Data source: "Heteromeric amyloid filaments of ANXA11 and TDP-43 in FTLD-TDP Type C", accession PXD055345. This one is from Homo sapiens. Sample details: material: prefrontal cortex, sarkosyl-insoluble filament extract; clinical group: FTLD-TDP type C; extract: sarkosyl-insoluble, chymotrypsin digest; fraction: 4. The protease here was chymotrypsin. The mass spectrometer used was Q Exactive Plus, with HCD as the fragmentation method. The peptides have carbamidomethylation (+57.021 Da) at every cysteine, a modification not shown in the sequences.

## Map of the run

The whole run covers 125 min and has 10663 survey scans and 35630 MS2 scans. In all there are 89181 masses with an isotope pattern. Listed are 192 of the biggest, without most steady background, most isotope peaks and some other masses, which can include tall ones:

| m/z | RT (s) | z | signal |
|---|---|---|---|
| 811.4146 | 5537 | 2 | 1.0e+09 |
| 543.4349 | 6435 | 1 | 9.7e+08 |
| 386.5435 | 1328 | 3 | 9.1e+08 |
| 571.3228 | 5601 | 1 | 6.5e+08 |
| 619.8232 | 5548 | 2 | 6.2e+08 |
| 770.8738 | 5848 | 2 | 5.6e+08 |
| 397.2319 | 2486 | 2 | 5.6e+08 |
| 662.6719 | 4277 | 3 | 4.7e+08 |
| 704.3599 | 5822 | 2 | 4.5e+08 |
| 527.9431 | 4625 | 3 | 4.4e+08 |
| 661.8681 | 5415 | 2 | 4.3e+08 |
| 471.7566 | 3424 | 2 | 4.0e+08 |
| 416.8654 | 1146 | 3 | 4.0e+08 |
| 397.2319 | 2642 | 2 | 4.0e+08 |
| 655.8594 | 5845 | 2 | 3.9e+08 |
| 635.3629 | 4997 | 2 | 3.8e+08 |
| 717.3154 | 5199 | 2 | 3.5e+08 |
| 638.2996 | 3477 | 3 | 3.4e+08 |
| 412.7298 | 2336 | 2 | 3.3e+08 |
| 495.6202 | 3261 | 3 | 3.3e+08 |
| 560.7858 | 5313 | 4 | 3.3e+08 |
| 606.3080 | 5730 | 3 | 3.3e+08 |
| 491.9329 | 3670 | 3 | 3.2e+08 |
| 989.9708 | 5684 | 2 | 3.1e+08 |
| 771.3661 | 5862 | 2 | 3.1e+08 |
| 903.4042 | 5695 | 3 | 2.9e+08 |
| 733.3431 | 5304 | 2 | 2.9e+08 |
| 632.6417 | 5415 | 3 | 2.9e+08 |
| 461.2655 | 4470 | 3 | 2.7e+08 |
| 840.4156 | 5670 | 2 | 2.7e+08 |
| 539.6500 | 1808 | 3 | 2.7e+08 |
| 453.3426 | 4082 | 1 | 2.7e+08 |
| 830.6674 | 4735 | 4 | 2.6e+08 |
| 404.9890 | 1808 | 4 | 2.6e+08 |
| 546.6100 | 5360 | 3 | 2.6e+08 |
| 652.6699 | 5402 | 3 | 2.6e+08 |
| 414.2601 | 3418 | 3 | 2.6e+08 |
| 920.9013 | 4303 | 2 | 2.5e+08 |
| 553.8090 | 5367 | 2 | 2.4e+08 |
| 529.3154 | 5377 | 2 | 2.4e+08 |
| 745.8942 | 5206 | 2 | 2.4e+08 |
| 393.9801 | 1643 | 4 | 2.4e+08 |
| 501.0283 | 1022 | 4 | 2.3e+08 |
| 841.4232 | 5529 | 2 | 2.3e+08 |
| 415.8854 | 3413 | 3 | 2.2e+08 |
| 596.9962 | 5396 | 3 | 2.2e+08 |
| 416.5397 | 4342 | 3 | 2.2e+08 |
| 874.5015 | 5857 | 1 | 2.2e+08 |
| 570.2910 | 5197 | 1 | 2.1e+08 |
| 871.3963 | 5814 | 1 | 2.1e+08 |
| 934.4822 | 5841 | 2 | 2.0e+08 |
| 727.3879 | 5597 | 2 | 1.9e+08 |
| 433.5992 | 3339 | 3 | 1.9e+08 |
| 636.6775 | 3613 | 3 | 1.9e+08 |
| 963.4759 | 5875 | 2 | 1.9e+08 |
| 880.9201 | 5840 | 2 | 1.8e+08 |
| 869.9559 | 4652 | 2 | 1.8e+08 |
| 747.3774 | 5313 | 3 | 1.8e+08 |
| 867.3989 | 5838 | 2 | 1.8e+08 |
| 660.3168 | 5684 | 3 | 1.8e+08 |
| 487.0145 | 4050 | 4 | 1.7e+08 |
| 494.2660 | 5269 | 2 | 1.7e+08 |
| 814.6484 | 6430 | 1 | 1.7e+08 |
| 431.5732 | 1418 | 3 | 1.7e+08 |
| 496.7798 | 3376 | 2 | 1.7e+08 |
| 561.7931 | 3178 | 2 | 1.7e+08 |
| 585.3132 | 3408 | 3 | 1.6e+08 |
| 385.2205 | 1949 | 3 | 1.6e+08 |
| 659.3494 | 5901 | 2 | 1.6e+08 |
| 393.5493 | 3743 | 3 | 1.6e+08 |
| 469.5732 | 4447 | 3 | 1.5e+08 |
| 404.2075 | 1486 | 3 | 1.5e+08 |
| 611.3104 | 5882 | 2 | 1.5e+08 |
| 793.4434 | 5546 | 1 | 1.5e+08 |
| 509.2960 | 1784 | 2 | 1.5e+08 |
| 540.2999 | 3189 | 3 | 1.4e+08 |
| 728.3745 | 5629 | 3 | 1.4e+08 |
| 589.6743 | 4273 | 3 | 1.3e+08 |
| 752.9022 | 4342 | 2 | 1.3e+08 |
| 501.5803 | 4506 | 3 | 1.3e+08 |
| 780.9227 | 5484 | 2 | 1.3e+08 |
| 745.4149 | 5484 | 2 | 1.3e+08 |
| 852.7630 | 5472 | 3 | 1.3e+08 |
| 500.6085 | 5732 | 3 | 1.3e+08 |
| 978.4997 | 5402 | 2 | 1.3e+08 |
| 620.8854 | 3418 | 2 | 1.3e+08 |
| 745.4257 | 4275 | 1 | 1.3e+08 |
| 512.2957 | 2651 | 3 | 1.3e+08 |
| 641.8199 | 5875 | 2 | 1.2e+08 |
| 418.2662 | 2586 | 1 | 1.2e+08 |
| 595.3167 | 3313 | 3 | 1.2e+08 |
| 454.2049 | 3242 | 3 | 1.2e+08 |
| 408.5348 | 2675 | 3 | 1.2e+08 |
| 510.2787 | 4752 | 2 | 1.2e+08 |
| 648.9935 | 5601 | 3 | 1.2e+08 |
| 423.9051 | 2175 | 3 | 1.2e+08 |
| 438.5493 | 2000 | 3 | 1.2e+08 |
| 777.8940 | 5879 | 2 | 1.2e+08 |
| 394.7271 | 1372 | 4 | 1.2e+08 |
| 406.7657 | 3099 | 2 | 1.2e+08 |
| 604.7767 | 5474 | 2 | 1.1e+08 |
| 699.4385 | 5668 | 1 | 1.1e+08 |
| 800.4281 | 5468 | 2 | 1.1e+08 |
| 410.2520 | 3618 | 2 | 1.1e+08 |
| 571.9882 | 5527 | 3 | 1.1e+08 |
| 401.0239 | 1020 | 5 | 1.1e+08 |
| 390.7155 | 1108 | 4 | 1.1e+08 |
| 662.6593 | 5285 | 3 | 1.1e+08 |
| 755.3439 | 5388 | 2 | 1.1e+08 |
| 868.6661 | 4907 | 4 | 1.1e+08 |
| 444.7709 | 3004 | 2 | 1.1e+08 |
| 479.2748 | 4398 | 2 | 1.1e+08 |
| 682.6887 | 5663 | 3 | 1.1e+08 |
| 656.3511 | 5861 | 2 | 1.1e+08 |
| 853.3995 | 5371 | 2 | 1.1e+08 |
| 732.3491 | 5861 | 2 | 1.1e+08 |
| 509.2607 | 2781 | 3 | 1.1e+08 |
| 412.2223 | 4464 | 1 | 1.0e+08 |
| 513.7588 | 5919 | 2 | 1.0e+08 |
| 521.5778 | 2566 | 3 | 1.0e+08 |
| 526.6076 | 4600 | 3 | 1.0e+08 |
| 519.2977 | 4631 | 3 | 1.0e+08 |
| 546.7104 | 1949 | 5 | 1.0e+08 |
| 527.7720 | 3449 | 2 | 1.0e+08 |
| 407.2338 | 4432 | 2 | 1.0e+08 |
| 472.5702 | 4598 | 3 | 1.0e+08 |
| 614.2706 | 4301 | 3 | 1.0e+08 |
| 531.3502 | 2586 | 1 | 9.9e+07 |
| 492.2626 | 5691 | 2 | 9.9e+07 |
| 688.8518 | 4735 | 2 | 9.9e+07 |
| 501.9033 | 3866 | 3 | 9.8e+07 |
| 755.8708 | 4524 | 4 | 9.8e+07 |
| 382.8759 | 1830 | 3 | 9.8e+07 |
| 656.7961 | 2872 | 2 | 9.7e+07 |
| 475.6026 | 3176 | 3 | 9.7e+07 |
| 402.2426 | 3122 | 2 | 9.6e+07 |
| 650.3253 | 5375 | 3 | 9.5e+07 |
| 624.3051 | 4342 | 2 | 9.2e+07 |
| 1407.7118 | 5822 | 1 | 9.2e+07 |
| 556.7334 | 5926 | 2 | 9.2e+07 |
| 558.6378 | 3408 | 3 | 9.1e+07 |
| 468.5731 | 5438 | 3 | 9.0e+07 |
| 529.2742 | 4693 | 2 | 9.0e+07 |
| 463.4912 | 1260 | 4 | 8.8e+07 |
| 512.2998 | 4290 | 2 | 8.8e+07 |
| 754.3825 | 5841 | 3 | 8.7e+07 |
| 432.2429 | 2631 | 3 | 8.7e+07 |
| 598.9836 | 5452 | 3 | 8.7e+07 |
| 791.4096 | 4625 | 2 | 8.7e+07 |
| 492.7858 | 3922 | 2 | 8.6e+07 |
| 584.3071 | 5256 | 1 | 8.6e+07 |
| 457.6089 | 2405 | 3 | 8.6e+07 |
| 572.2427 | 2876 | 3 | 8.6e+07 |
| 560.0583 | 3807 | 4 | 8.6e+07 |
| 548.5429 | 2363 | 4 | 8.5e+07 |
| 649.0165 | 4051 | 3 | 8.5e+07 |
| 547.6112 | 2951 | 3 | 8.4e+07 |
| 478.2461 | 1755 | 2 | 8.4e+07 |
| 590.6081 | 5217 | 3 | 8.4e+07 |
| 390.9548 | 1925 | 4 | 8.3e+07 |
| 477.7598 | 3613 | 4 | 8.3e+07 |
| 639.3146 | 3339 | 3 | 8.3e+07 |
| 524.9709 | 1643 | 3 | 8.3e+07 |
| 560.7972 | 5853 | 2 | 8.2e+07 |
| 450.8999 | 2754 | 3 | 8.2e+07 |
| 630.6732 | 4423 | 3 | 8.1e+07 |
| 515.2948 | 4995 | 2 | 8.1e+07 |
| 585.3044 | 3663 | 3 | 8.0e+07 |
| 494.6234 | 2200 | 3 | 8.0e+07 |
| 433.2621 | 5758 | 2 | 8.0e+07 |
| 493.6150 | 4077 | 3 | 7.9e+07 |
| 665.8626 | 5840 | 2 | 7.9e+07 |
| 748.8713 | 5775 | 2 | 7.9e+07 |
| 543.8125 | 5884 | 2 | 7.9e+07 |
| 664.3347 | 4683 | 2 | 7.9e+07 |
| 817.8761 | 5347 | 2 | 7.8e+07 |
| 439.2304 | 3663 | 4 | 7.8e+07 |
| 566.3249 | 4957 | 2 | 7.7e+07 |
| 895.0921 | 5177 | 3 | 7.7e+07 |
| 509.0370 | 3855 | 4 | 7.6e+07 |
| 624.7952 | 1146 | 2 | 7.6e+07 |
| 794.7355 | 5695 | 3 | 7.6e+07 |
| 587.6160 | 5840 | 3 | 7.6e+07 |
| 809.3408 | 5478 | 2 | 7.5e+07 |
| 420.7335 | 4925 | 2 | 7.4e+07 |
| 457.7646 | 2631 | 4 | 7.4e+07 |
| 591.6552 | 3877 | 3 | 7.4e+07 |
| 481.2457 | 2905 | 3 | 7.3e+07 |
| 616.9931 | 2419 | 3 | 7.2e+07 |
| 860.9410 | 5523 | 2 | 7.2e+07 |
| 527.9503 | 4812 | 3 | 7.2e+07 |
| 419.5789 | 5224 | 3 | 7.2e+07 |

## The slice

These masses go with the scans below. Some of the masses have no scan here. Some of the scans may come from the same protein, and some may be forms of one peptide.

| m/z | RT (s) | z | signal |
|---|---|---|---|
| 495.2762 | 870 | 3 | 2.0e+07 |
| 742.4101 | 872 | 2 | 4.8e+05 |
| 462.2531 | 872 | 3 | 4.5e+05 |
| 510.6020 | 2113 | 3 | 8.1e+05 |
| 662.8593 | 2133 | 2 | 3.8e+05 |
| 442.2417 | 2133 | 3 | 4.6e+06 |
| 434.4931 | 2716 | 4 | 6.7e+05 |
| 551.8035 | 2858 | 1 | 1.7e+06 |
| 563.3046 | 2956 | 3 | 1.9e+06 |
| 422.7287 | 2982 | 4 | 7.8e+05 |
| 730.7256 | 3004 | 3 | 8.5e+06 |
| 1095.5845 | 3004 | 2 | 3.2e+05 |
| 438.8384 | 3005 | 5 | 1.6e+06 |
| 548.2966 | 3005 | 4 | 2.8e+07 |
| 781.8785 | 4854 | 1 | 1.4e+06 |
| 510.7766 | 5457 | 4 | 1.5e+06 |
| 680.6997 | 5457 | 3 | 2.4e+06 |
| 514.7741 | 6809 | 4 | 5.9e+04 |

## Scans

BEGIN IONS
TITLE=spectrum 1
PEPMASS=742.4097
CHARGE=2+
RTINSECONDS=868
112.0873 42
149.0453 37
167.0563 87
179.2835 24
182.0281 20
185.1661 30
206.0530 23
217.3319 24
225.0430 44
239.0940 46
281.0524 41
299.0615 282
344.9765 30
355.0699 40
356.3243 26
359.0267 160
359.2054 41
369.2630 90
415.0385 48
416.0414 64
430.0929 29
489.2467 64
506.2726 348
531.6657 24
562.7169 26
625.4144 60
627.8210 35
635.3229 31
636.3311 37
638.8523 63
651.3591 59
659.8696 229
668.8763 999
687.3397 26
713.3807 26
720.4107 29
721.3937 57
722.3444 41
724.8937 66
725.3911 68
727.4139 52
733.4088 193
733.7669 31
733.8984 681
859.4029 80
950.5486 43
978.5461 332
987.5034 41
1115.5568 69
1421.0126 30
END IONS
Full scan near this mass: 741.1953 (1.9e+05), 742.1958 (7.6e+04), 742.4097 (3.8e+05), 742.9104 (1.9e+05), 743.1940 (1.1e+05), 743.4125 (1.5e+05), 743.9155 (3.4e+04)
Match: VLRQKHSEPSRF, 0.99
Protein: Neurofilament light polypeptide (NEFL, P07196)
What each peak is:
ion	m/z
prec-NH3++	733.8984
y4	506.2726
b8	978.5461
b11++	659.8696
prec-H2O++	733.4088
b3	369.2630
y7	859.4029
y9	1115.5568
y4-NH3	489.2467
b5	625.4144
b11-NH3++	651.3591
a8	950.5486
imm R-NH3	112.0873
y6	722.3444
y8	987.5034
y10++	636.3311
y10-NH3++	627.8210
a2	185.1661

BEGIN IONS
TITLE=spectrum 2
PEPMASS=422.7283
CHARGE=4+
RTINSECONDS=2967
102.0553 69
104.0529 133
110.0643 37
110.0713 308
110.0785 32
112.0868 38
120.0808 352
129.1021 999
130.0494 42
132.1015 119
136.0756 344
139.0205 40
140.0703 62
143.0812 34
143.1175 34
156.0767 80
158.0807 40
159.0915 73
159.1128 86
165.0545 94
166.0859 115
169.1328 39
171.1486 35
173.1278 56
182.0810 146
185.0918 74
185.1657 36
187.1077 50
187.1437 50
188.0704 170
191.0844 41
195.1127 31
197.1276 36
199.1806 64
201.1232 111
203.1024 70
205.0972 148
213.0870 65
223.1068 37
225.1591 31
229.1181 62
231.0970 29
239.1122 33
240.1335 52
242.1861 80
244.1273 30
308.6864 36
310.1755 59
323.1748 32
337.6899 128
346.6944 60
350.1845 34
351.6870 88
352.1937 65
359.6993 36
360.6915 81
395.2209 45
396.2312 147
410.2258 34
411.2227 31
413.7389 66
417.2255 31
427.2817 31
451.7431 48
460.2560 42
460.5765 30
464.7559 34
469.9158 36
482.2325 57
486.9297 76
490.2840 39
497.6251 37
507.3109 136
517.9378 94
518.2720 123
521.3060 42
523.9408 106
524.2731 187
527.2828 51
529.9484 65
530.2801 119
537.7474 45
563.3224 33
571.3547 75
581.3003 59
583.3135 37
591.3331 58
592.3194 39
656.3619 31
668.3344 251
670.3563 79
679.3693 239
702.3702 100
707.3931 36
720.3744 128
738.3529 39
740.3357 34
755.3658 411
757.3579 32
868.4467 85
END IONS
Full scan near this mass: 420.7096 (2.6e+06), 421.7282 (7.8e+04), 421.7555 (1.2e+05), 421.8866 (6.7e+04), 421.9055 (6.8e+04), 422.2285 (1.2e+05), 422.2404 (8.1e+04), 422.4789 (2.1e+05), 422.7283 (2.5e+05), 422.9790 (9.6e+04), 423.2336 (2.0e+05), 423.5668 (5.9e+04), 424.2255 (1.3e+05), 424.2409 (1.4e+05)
Match: VETPRVHISSVRSGY isolated at M+1, 0.98
Protein: Neurofilament light polypeptide (NEFL, P07196)
What each peak is:
ion	m/z
y7	755.3658
imm Y	136.0756
imm H	110.0713
y6	668.3344
y12++	679.3693
y1	182.0810
y14+++ M+1	530.2801
a2	201.1232
y8	868.4467
y12-H2O++	670.3563
y13+++	486.9297
imm E	102.0553
y14+++	529.9484
b2	229.1181
y5	581.3003
y4	482.2325
PRVH internal	490.2840
imm R-NH3	112.0868
b5	583.3135
b7++	410.2258

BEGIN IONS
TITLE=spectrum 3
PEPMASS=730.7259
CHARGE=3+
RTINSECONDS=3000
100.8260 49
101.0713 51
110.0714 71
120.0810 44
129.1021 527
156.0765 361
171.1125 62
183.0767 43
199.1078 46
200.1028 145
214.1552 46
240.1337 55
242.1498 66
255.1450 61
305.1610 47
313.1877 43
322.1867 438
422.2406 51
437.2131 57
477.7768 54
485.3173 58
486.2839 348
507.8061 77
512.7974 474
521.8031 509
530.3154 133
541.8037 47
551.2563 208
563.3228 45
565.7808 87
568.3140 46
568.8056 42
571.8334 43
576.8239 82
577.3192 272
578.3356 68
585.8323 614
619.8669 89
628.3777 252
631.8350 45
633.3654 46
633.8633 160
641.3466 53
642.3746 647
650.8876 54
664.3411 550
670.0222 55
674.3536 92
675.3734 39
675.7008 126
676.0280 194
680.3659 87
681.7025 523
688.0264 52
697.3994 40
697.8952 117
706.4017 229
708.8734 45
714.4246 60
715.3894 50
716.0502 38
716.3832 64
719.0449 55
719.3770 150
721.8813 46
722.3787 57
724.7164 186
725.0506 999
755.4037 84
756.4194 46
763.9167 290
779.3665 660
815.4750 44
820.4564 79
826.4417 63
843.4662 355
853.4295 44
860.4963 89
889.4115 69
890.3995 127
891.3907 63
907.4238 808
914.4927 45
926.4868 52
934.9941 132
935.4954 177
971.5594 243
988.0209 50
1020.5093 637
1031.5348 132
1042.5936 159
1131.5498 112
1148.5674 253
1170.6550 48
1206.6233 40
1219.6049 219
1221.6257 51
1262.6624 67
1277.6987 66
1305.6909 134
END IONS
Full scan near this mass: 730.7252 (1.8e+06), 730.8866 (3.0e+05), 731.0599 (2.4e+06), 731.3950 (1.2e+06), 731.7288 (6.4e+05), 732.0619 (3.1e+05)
Match: KSIRTQEKAQLQDLNDRF, 0.99
Protein: Neurofilament light polypeptide (NEFL, P07196)
What each peak is:
ion	m/z
prec-NH3+++	725.0506
y7	907.4238
y6	779.3665
b11++	642.3746
y8	1020.5093
b10++	585.8323
y5	664.3411
b9++	521.8031
b9-H2O++	512.7974
y2	322.1867
b7	843.4662
b8++	486.2839
b13++	763.9167
b10-NH3++	577.3192
y9	1148.5674
b8	971.5594
b12++	706.4017
y10	1219.6049
y4	551.2563
prec-H2O+++	724.7164
b16++ M+1	935.4954
b11-NH3++	633.8633
b9	1042.5936
AQ internal	200.1028
y17++	1031.5348
b16++	934.9941
y7-NH3	890.3995
b12-NH3++	697.8952
y9-NH3	1131.5498
y11++	674.3536
y9-H2O++	565.7808
b13-NH3++	755.4037
b10-H2O++	576.8239
b14++	820.4564
y7-H2O	889.4115
QL internal	242.1498
b7-NH3	826.4417
b6	714.4246
b4	485.3173
y3	437.2131
b16-NH3++	926.4868
y17+++	688.0264
b7++	422.2406
imm Q	101.0713
y16++	988.0209
b10	1170.6550
y2-NH3	305.1610
QL-CO internal	214.1552
b2-NH3	199.1078
b11-H2O++	633.3654
y14++	853.4295
a7	815.4750
imm F	120.0810
AQL internal	313.1877
b6-NH3	697.3994

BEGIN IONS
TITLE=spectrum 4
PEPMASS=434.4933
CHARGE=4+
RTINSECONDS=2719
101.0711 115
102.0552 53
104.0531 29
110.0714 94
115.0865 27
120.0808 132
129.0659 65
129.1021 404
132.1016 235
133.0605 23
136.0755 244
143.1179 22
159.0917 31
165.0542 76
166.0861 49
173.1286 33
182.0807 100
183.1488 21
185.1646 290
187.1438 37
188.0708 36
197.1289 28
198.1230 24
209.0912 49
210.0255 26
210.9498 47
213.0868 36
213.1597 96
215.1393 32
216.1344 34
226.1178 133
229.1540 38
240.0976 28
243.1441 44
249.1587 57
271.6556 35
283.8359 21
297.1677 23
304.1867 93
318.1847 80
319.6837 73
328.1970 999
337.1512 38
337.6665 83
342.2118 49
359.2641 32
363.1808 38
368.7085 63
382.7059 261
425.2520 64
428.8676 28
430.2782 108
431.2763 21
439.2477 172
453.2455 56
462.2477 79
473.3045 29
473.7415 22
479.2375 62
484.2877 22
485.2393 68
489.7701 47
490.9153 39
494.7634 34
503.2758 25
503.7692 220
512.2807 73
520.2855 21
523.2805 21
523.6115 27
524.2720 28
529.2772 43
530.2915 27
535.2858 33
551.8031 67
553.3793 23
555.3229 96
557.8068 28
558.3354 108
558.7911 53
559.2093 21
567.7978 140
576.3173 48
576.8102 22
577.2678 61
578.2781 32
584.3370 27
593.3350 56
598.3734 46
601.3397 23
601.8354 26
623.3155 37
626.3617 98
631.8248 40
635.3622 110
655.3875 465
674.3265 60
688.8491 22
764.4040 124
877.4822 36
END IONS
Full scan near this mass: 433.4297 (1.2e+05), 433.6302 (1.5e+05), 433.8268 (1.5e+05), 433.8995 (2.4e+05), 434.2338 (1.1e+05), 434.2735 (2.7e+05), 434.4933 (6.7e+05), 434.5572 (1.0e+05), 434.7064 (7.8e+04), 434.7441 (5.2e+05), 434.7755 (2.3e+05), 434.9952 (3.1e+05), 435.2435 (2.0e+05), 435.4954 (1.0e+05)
Match: IERVHELEQQNKVL, 0.99
Protein: Neurofilament light polypeptide (NEFL, P07196)
What each peak is:
ion	m/z
b6++	382.7059
y1	132.1016
b8++	503.7692
b7++	439.2477
b9++	567.7978
b6	764.4040
imm Q	101.0711
b5	635.3622
y2-H2O	213.1597
imm H	110.0714
b5++	318.1847
imm E	102.0552
b9-H2O++	558.7911
NKV internal	342.2118
b10++	631.8248
b10-NH3++	623.3155
b7	877.4822
b8-H2O++	494.7634
b13+++	535.2858
a2	215.1393
y3	359.2641
y4	473.3045
y5-NH3	584.3370
b11++	688.8491

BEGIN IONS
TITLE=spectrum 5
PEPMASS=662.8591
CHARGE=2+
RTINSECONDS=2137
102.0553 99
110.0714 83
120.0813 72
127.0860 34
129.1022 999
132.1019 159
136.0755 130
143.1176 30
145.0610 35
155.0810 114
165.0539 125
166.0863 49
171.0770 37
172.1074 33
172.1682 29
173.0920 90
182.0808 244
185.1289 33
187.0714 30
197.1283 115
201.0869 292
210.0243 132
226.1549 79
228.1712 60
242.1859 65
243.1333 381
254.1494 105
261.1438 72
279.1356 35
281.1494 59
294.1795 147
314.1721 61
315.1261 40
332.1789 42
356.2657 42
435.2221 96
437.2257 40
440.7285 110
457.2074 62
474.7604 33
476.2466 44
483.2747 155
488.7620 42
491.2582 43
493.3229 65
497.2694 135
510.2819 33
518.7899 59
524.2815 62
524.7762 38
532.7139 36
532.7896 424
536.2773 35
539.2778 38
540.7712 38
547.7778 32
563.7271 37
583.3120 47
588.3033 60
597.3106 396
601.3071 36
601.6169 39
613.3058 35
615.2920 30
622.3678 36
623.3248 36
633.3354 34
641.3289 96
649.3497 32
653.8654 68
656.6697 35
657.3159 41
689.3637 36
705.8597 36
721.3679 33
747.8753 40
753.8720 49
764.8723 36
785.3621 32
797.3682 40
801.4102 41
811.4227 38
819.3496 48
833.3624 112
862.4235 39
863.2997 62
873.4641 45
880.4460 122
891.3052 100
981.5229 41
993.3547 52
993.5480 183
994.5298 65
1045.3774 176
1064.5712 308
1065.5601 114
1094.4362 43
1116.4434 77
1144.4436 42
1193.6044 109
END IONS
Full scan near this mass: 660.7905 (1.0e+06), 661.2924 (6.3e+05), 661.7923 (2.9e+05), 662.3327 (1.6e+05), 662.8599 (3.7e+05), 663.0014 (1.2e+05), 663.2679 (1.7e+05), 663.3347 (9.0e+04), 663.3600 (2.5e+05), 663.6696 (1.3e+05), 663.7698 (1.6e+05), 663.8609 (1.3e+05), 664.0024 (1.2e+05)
Match: KKVHEEEIAEL, 0.99
Protein: Neurofilament light polypeptide (NEFL, P07196)
What each peak is:
ion	m/z
b9++	532.7896
b10++	597.3106
y2-H2O	243.1333
b9	1064.5712
b8	993.5480
y1	132.1019
b8++	497.2694
b7	880.4460
b7++	440.7285
b10	1193.6044
imm E	102.0553
imm H	110.0714
y2	261.1438
b4	493.3229
b9-NH3++	524.2815
y3-H2O	314.1721
b10-H2O++	588.3033
b3	356.2657
b8-NH3++	488.7620
y3	332.1789
b5	622.3678

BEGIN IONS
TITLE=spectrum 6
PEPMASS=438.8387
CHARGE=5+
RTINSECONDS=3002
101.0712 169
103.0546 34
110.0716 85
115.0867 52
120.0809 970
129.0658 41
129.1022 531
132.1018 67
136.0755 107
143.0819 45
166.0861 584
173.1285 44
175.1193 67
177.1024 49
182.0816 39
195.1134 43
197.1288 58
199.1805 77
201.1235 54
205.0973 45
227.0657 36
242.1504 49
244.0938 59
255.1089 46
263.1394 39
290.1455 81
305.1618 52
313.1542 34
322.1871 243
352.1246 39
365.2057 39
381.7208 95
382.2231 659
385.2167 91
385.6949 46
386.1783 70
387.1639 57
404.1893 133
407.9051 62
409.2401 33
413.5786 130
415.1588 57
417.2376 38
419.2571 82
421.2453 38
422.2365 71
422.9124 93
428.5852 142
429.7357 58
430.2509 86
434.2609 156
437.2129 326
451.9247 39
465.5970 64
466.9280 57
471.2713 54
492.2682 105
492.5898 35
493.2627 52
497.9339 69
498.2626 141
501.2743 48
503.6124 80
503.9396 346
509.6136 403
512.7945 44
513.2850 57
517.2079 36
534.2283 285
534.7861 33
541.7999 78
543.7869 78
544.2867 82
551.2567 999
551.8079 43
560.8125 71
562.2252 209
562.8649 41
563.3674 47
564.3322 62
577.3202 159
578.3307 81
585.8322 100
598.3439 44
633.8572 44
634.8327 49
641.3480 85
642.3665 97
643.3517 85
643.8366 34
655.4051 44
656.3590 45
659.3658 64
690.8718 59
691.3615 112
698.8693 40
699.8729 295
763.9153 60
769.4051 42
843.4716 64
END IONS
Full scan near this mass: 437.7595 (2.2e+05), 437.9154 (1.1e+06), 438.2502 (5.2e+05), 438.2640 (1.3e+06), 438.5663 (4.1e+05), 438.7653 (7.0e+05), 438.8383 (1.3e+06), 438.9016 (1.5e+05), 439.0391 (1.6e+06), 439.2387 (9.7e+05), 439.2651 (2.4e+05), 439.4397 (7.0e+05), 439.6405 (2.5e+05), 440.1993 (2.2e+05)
The same neutral mass as scan 3, at another charge and at about the same time. Recurring here: scan 3's b7, b7++, b10++, b13++, y2, y3 and y4.
Match: KSIRTQEKAQLQDLNDRF, 0.99
Protein: Neurofilament light polypeptide (NEFL, P07196)
What each peak is:
ion	m/z
y4	551.2567
imm F	120.0809
y1	166.0861
b13+++	509.6136
y3	437.2129
y4-NH3	534.2283
y2	322.1871
imm Q	101.0712
b10-NH3++	577.3202
b11+++	428.5852
b10++	585.8322
b7++	422.2365
NDR internal	386.1783
b7	843.4716
b13++	763.9153
QD internal	244.0938
b9-NH3++	513.2850
SI internal	201.1235
b12+++	471.2713
y2-NH3	305.1618
QL internal	242.1504
SI-CO internal	173.1285
b11-NH3++	633.8572
b9-H2O++	512.7945

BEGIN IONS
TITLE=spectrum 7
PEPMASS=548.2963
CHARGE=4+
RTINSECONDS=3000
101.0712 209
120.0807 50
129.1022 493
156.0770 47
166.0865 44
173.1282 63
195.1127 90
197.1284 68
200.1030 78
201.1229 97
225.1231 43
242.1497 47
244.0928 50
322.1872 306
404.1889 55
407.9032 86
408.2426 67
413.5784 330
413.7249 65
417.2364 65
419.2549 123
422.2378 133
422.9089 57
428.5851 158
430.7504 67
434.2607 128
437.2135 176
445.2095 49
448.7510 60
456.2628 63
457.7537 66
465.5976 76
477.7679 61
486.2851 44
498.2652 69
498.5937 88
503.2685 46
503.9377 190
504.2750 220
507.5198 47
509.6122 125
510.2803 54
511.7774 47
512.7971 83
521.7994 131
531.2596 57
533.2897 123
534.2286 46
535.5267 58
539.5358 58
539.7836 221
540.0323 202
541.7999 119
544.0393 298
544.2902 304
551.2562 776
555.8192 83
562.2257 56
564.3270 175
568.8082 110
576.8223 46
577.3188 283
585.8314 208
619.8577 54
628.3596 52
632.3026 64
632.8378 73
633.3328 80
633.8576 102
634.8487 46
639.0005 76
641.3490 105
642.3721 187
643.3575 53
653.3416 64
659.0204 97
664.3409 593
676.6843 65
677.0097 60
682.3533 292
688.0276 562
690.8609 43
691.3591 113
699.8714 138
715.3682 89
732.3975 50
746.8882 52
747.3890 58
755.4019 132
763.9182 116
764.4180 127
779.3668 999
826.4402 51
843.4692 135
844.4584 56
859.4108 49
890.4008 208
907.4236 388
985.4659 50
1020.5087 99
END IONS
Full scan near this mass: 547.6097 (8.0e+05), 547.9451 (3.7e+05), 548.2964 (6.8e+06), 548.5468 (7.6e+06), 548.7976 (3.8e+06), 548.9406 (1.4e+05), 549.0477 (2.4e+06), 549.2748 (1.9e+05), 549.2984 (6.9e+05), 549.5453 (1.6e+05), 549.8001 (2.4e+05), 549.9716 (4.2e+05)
The same neutral mass as scan 3, in a different charge state and at about the same time. Shared peaks include scan 3's y2, y3, y4, y5, y6, y7, y8 and y17+++.
Match: KSIRTQEKAQLQDLNDRF, 0.99
Protein: Neurofilament light polypeptide (NEFL, P07196)
What each peak is:
ion	m/z
y6	779.3668
y4	551.2562
y5	664.3409
y17+++	688.0276
y7	907.4236
y2	322.1872
prec-NH3++++ M+1	544.2902
prec-NH3++++	544.0393
b10-NH3++	577.3188
imm Q	101.0712
y7-NH3	890.4008
b10++	585.8314
b11++	642.3721
y3	437.2135
b11+++	428.5851
b7	843.4692
b7++	422.2378
b13-NH3++	755.4019
b9++	521.7994
b13++ M+1	764.4180
b13+++	509.6122
b13++	763.9182
b11-NH3++	633.8576
y8	1020.5087
SI internal	201.1229
y16+++	659.0204
b9-H2O++	512.7971
AQ internal	200.1030
b7-NH3++	413.7249
SI-CO internal	173.1282
b8-NH3++	477.7679
b7-NH3	826.4402
QD internal	244.0928
imm F	120.0807
y7-H2O++	445.2095
QL internal	242.1497
b10-H2O++	576.8223
y4-NH3	534.2286
y1	166.0865
b8++	486.2851

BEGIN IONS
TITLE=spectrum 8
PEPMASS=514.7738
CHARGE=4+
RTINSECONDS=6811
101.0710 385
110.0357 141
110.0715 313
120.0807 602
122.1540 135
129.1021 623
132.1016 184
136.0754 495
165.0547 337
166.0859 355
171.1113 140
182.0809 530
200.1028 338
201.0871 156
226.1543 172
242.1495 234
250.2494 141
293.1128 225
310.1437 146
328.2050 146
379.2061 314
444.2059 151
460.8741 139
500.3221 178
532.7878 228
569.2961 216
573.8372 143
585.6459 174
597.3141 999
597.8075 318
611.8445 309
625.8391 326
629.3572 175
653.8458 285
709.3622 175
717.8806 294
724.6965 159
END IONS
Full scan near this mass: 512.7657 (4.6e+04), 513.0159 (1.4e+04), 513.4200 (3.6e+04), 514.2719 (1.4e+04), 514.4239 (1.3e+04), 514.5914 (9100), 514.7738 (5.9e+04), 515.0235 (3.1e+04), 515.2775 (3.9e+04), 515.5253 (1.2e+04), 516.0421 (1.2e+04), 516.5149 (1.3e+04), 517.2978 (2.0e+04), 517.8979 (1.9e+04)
Match: KKVHEEEIAELQAQIQY, 0.90
Protein: Neurofilament light polypeptide (NEFL, P07196)
What each peak is:
ion	m/z
b10++	597.3141
b2++	129.1021
y1	182.0809
imm Y	136.0754
imm Q	101.0710
QA internal	200.1028
imm H	110.0715
b12++	717.8806
b11++	653.8458
LQ internal	242.1495
b9++	532.7878
y2-NH3	293.1128
b12-NH3++	709.3622
AE internal	201.0871
y2	310.1437

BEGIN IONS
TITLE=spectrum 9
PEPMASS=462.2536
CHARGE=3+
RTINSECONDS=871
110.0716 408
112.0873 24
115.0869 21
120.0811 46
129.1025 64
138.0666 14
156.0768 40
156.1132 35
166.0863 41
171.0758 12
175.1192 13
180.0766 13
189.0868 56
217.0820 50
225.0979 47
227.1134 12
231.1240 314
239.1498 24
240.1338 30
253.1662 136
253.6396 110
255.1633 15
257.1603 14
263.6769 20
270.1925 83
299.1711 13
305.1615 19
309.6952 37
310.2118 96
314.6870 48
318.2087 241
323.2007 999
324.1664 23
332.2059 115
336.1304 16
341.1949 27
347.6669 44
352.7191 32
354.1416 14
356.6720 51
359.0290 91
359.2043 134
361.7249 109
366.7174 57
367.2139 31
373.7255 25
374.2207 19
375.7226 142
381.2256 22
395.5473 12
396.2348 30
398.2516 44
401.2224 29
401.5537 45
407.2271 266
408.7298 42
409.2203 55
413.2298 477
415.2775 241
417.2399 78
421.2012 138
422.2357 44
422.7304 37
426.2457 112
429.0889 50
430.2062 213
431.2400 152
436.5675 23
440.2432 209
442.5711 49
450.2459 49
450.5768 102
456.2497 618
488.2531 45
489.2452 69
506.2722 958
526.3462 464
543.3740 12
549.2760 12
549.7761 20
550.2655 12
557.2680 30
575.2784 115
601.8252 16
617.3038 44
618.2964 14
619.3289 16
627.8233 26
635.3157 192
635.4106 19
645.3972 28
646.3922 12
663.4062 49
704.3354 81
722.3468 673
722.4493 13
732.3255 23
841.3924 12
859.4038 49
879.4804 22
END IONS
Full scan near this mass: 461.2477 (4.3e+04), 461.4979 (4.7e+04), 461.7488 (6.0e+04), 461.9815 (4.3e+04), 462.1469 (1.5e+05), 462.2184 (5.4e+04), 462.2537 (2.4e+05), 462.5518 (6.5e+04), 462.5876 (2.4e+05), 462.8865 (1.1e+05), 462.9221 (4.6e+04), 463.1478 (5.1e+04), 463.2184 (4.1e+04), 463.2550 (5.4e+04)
Compared with scan 1, this peptide measures about 99.07 Da lighter. The two peak together, so the shorter may have broken off the longer in the ion source. Shared peaks include scan 1's y4, y6 and y7. Moved by the same mass: scan 1's b3 to 270.1925 (b2 here), b5 to 526.3462 (b4 here), b8 to 879.4804 (b7 here).
Match: LRQKHSEPSRF, 0.99
Protein: Neurofilament light polypeptide (NEFL, P07196)
What each peak is:
ion	m/z
b5-H2O++	323.2007
y4	506.2722
y6	722.3468
prec-H2O+++	456.2497
b4	526.3462
imm H	110.0716
y7++	430.2062
b7++	440.2432
y5	635.3157
b7-H2O++	431.2400
b6++	375.7226
y7-H2O++	421.2012
b2-NH3	253.1662
b5++	332.2059
y4++	253.6396
b2	270.1925
y6-H2O	704.3354
y4-NH3	489.2452
b6-H2O++	366.7174
SE-CO internal	189.0868
y3	409.2203
SE internal	217.0820
b5	663.4062
y7	859.4038
HS internal	225.0979
imm F	120.0811
y5-H2O	617.3038
b3	398.2516
y1	166.0863
b5-H2O	645.3972
PSR internal	341.1949
y10-NH3++	627.8233
imm R-NH3	112.0873
b3-NH3	381.2256
b7	879.4804
b4++	263.6769
y2-NH3	305.1615
a5	635.4106
b10-NH3++	601.8252
HSE-H2O internal	336.1304
b4-NH3++	255.1633
QK internal	257.1603
HSE internal	354.1416
y9-H2O++	549.2760
y7-H2O	841.3924

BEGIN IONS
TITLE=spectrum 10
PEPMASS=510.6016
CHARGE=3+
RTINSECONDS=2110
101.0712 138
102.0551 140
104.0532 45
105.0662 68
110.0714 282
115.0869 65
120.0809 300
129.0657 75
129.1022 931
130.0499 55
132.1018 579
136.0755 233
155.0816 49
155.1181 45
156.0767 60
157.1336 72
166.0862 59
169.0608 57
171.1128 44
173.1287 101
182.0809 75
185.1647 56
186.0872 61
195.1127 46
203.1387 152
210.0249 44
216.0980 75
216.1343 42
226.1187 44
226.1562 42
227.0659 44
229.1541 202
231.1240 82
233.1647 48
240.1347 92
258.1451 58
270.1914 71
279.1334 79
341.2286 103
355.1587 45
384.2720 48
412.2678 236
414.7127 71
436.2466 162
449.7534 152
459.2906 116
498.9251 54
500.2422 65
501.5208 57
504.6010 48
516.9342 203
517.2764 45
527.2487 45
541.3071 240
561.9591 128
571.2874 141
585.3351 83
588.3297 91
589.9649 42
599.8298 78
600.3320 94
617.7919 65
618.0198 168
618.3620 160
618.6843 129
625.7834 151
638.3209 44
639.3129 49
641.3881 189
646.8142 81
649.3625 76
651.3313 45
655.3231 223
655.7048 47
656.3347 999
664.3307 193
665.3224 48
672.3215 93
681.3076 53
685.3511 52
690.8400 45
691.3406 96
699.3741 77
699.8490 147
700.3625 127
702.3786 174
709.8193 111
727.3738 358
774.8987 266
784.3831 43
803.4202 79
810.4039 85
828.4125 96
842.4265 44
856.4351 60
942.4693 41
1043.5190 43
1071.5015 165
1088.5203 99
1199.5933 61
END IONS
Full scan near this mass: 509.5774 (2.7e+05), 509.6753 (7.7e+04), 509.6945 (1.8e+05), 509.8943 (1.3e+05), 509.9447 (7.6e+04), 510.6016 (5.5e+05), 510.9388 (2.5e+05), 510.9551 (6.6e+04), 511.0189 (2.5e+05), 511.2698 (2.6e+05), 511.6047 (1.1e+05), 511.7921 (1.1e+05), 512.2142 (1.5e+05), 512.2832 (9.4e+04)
Match: RLAAEDATNEKQAL, 0.99
Protein: Neurofilament light polypeptide (NEFL, P07196)
What each peak is:
ion	m/z
b6	656.3347
y1	132.1018
b7	727.3738
b5	541.3071
b4	412.2678
b12-H2O++	655.3231
b12++	664.3307
y6	702.3786
b10	1071.5015
y2	203.1387
b13++	699.8490
imm E	102.0551
imm Q	101.0712
y4	459.2906
b3	341.2286
b13-NH3++	691.3406
b8	828.4125
y5	588.3297
b8-H2O	810.4039
y7	803.4202
a7	699.3741
b8++	414.7127
b2	270.1914
NEKQ internal	500.2422
b11	1199.5933
y6-NH3	685.3511
b6-NH3	639.3129
a4	384.2720
prec-H2O+++	504.6010
b10-H2O++	527.2487
b13-H2O++	690.8400
b6-H2O	638.3209
b9	942.4693

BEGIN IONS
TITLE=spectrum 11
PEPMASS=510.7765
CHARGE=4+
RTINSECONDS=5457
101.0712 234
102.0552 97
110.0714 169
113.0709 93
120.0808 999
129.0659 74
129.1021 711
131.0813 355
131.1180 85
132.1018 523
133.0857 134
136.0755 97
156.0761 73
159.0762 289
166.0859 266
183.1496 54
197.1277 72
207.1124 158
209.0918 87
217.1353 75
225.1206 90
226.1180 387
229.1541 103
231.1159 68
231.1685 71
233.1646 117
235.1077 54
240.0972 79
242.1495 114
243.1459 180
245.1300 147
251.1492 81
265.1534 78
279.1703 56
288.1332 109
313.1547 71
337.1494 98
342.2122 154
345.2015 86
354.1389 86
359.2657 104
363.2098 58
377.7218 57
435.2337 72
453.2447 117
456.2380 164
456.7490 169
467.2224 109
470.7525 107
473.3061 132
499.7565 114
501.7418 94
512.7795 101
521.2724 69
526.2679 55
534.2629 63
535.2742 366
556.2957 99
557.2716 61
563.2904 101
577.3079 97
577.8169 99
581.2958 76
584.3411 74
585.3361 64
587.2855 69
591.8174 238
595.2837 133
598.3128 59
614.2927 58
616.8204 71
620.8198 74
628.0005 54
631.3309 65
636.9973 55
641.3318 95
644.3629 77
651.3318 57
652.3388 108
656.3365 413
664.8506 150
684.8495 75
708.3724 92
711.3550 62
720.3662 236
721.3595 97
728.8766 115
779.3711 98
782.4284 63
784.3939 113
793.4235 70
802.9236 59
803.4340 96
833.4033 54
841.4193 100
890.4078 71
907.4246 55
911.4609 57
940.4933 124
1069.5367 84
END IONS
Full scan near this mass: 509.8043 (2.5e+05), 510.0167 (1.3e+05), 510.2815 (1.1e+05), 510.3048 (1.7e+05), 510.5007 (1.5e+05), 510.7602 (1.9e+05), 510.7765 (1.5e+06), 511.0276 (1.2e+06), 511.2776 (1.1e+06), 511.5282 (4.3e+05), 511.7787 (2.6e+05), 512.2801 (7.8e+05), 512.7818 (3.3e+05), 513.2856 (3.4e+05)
Relative to scan 4, the neutral mass is about 305.13 Da heavier. The peaks in common include scan 4's y1, y3 and y4. Moved by the same mass, divided by the ion's charge: that scan's b5 to 940.4933 (b8 here), b5++ to 470.7525 (b8++ here), b6 to 1069.5367 (b9 here), b6++ to 535.2742 (b9++ here), b7++ to 591.8174 (b10++ here).
Match: ASFIERVHELEQQNKVL, 0.99
Protein: Neurofilament light polypeptide (NEFL, P07196)
What each peak is:
ion	m/z
imm F	120.0808
y1	132.1018
b11++	656.3365
b9++	535.2742
a2	131.0813
b2	159.0762
b10++	591.8174
b12++	720.3662
imm Q	101.0712
imm H	110.0714
NKV internal	342.2122
y4	473.3061
b8	940.4933
b13++	784.3939
b3-H2O	288.1332
b8++	470.7525
y3	359.2657
b14++	841.4193
imm E	102.0552
b7	803.4340
b9	1069.5367
y5-NH3	584.3411
y2	231.1685
b12-H2O++	711.3550
y13-NH3++	802.9236
b16+++	636.9973
b9-H2O++	526.2679
y15+++	628.0005

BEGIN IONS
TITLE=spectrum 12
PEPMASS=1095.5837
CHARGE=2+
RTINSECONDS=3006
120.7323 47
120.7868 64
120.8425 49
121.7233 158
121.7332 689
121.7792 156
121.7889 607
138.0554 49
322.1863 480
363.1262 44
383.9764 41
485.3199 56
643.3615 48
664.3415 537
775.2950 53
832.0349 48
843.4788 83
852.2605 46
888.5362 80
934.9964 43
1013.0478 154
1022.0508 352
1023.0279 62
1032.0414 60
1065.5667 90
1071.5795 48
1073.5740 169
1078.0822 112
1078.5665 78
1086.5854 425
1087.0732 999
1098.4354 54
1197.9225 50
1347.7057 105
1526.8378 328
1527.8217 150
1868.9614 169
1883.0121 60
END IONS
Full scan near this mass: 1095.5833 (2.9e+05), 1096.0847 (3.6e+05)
Same neutral mass as scan 3, at another charge and at about the same time. Shared peaks include scan 3's b4, b16++, y2 and y5.
Match: KSIRTQEKAQLQDLNDRF, 0.90
Protein: Neurofilament light polypeptide (NEFL, P07196)
What each peak is:
ion	m/z
prec-NH3++	1087.0732
y5	664.3415
y2	322.1863
prec-H2O++	1086.5854
b13	1526.8378
b17++	1013.0478
y11	1347.7057
y17-NH3++	1023.0279
b4	485.3199
b16++	934.9964

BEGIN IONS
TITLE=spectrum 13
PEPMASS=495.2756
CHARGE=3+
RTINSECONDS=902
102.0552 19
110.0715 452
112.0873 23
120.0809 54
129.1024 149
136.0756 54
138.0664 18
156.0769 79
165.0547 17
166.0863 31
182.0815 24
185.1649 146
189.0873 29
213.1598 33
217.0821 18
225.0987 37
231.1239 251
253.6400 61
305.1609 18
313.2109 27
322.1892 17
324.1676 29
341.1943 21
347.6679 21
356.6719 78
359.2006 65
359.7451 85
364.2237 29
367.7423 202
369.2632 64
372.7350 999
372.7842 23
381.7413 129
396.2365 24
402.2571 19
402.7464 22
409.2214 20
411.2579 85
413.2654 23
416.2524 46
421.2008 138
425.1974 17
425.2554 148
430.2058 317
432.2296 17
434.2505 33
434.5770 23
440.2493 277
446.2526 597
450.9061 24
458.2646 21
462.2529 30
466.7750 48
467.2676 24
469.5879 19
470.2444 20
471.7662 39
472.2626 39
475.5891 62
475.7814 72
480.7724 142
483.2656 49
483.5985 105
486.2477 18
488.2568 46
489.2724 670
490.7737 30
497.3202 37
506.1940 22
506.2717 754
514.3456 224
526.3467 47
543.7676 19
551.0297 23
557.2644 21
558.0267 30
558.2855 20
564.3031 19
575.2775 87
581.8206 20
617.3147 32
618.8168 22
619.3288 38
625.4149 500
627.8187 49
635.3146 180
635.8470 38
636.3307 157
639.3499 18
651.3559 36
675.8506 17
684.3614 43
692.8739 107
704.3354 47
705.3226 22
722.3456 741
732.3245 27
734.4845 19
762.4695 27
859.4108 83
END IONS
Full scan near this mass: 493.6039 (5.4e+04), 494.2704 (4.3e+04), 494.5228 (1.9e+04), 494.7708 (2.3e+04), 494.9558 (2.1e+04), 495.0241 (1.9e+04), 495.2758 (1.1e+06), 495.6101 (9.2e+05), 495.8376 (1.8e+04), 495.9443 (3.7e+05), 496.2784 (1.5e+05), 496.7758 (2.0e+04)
Same neutral mass as scan 1, in a different charge state. Recurring here: that scan's b3, b5, y4, y6, y7 and y10++.
Match: VLRQKHSEPSRF, 0.99
Protein: Neurofilament light polypeptide (NEFL, P07196)
What each peak is:
ion	m/z
b6-H2O++	372.7350
y4	506.2717
y6	722.3456
prec-H2O+++	489.2724
b5	625.4149
imm H	110.0715
y7++	430.2058
y5	635.3146
y10++	636.3307
b7++	425.2554
a2	185.1649
b8-H2O++	480.7724
y7-H2O++	421.2008
b6++	381.7413
y11++	692.8739
y7	859.4108
b3	369.2632
y4++	253.6400
imm F	120.0809
y10-NH3++	627.8187
y6-H2O	704.3354
LRQK internal	526.3467
b7-H2O++	416.2524
y4-H2O	488.2568
y11-NH3++	684.3614
b4	497.3202
HS internal	225.0987
b11-NH3++	651.3559
b2	213.1598
y1	166.0863
y11+++	462.2529
SE-CO internal	189.0873
b6	762.4695
b5++	313.2109
RQK internal	413.2654
imm R-NH3	112.0873
y6-NH3	705.3226
PSR internal	341.1943
b10++	581.8206
y3	409.2214
y9++	558.2855
imm E	102.0552
y2-NH3	305.1609
SE internal	217.0821
y2	322.1892

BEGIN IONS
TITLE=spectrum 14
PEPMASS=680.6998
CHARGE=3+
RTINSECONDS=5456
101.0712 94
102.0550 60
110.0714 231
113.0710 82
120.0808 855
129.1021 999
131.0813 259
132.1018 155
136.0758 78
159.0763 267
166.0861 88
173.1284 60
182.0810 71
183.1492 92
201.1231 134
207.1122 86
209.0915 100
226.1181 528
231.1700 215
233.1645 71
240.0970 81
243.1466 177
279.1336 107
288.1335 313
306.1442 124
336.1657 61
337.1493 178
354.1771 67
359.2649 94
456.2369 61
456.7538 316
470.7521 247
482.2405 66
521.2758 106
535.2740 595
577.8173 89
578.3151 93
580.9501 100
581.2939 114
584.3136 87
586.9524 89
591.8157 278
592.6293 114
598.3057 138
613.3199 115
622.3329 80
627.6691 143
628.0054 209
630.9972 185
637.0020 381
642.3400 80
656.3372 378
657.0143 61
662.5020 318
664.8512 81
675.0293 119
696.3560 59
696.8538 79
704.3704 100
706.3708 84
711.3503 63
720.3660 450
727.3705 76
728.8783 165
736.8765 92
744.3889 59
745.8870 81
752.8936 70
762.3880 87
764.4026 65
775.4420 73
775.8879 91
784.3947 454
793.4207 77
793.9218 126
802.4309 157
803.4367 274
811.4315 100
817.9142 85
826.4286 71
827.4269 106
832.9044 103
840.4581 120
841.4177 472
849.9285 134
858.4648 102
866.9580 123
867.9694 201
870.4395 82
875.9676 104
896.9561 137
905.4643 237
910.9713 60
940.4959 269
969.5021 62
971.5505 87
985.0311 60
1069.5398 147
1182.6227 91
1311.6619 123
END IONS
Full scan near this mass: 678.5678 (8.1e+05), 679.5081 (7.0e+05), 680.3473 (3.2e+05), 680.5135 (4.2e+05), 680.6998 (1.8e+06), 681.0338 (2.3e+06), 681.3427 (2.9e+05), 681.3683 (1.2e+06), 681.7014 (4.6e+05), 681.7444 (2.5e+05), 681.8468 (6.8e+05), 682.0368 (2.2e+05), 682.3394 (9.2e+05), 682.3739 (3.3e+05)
The same neutral mass as scan 11, in a different charge state and at about the same time. Recurring here: scan 11's b11++, b12++, b13++, b14++, y1, y2, y3 and y15+++.
Match: ASFIERVHELEQQNKVL, 0.99
Protein: Neurofilament light polypeptide (NEFL, P07196)
What each peak is:
ion	m/z
imm F	120.0808
b9++	535.2740
b14++	841.4177
b13++	784.3947
b12++	720.3660
b11++	656.3372
b3-H2O	288.1335
b10++	591.8157
b7	803.4367
b8	940.4959
b2	159.0763
a2	131.0813
b8++	470.7521
b15++	905.4643
imm H	110.0714
y2	231.1700
y15+++	628.0054
y14++	867.9694
NK internal	243.1466
y13-H2O++	802.4309
y1	132.1018
b9	1069.5398
b15-NH3++	896.9561
b3	306.1442
b11	1311.6619
y7-H2O	840.4581
prec-NH3+++	675.0293
b14-NH3++	832.9044
y7	858.4648
y13++	811.4315
b6	704.3704
imm Q	101.0712
y3	359.2649
b10	1182.6227
b13-NH3++	775.8879
y8	971.5505
a7	775.4420
imm E	102.0550
y16++	985.0311

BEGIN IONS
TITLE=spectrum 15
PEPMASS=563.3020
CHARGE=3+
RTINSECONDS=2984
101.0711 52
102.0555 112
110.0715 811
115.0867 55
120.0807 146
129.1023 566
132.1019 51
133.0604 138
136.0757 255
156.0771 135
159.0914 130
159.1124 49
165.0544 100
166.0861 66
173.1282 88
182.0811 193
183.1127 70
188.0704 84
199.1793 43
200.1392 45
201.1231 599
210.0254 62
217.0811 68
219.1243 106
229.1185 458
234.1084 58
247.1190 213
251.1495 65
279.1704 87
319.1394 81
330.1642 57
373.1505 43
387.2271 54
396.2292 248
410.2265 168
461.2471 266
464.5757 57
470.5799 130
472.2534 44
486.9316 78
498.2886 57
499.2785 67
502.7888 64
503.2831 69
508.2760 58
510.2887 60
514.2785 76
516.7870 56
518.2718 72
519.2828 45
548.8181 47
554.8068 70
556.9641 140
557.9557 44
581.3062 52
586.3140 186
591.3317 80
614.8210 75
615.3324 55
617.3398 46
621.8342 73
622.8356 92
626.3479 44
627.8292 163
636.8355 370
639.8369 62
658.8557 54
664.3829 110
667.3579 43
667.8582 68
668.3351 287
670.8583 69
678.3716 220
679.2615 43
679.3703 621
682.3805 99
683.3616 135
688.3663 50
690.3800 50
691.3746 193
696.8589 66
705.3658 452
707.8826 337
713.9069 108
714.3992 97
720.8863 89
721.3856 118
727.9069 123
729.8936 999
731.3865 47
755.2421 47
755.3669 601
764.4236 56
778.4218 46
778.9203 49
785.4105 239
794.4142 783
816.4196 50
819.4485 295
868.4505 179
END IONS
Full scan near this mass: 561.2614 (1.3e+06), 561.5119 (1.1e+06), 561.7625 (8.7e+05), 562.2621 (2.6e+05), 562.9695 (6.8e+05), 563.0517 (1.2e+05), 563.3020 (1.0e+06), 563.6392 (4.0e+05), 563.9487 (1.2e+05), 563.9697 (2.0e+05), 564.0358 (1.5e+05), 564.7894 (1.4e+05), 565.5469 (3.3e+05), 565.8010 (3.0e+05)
Match: VETPRVHISSVRSGY isolated at M+1, 0.99
Protein: Neurofilament light polypeptide (NEFL, P07196)
What each peak is:
ion	m/z
y13++	729.8936
imm H	110.0715
y14++	794.4142
y12++	679.3703
y7	755.3669
a2	201.1231
b2	229.1185
b7	819.4485
y6	668.3351
imm Y	136.0757
y14-H2O++	785.4105
y1	182.0811
y8	868.4505
b7++	410.2265
prec-H2O+++	556.9641
y13-NH3++	721.3856
imm E	102.0555
b6-H2O	664.3829
b6	682.3805
y13-H2O++	720.8863
y13+++	486.9316
y11-H2O++	621.8342
y12-NH3++	670.8583
HI internal	251.1495
b9++	510.2887
b3	330.1642
y5	581.3062

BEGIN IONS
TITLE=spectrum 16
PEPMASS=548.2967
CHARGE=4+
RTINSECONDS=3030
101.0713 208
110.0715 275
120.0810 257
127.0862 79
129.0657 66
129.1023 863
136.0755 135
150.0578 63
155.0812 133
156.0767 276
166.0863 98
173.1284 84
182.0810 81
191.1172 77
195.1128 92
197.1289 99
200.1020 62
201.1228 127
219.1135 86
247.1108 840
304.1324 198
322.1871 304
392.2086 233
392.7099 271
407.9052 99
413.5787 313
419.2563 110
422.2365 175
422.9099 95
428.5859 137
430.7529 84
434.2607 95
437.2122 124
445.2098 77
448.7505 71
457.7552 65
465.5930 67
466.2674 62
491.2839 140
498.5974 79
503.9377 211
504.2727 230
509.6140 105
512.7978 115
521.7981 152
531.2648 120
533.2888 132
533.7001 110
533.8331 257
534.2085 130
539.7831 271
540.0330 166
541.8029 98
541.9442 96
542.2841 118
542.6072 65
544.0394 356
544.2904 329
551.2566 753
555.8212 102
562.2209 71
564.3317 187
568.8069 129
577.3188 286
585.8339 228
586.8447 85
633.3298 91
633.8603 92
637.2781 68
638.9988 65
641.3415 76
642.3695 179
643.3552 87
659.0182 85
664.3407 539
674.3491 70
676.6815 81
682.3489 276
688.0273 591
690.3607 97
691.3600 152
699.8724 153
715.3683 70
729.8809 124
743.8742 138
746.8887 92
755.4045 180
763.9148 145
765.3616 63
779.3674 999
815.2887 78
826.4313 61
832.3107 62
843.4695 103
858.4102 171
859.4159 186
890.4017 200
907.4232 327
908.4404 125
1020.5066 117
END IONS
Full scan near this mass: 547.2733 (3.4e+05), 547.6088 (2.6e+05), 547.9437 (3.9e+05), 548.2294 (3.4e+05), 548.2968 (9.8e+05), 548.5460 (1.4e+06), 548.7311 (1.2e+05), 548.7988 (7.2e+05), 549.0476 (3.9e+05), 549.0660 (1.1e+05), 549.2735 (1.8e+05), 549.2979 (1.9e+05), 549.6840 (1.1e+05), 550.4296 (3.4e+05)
The same neutral mass as scan 6, at another charge and at about the same time. The peaks in common include that scan's b10++, b11+++, b13++, b13+++, y1, y2, y3 and y4.
Match: KSIRTQEKAQLQDLNDRF, 0.99
Protein: Neurofilament light polypeptide (NEFL, P07196)
What each peak is:
ion	m/z
y6	779.3674
y4	551.2566
y17+++	688.0273
y5	664.3407
prec-NH3++++	544.0394
prec-NH3++++ M+1	544.2904
y7	907.4232
y2	322.1871
b10-NH3++	577.3188
imm F	120.0810
b10++	585.8339
imm Q	101.0713
y7-NH3	890.4017
b13-NH3++	755.4045
b11++	642.3695
b7++	422.2365
b9++	521.7981
b13++	763.9148
b11+++	428.5859
SI internal	201.1228
y12-H2O++	729.8809
y3	437.2122
y8	1020.5066
b9-H2O++	512.7978
b13+++	509.6140
b7	843.4695
y1	166.0863
b11-NH3++	633.8603
y3++	219.1135
y16+++	659.0182
SI-CO internal	173.1284
y7-H2O++	445.2098
y11++	674.3491
AQ internal	200.1020
b7-NH3	826.4313

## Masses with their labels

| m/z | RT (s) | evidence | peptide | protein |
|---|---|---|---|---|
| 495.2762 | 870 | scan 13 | VLRQKHSEPSRF | NEFL |
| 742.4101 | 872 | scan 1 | VLRQKHSEPSRF | NEFL |
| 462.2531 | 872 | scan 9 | LRQKHSEPSRF | NEFL |
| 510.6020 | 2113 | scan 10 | RLAAEDATNEKQAL | NEFL |
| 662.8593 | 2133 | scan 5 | KKVHEEEIAEL | NEFL |
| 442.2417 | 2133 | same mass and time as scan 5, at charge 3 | KKVHEEEIAEL | NEFL |
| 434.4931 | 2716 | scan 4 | IERVHELEQQNKVL | NEFL |
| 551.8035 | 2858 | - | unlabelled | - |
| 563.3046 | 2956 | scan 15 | VETPRVHISSVRSGY isolated at M+1 | NEFL |
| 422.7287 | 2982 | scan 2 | VETPRVHISSVRSGY isolated at M+1 | NEFL |
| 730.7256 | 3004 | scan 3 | KSIRTQEKAQLQDLNDRF | NEFL |
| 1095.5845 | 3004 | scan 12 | KSIRTQEKAQLQDLNDRF | NEFL |
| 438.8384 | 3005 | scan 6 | KSIRTQEKAQLQDLNDRF | NEFL |
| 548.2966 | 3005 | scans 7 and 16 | KSIRTQEKAQLQDLNDRF | NEFL |
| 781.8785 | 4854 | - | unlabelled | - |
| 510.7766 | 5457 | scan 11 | ASFIERVHELEQQNKVL | NEFL |
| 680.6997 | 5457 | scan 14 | ASFIERVHELEQQNKVL | NEFL |
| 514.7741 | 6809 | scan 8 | KKVHEEEIAELQAQIQY | NEFL |

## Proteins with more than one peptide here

- Scans 1, 2, 3, 4, 5, 6, 7, 8, 9, 10, 11, 12, 13, 14, 15 and 16: 9 peptides of Neurofilament light polypeptide (NEFL, P07196). These scans cover residues 19-33, 84-118, 124-135, 147-160 and 224-240 of its 543 residues.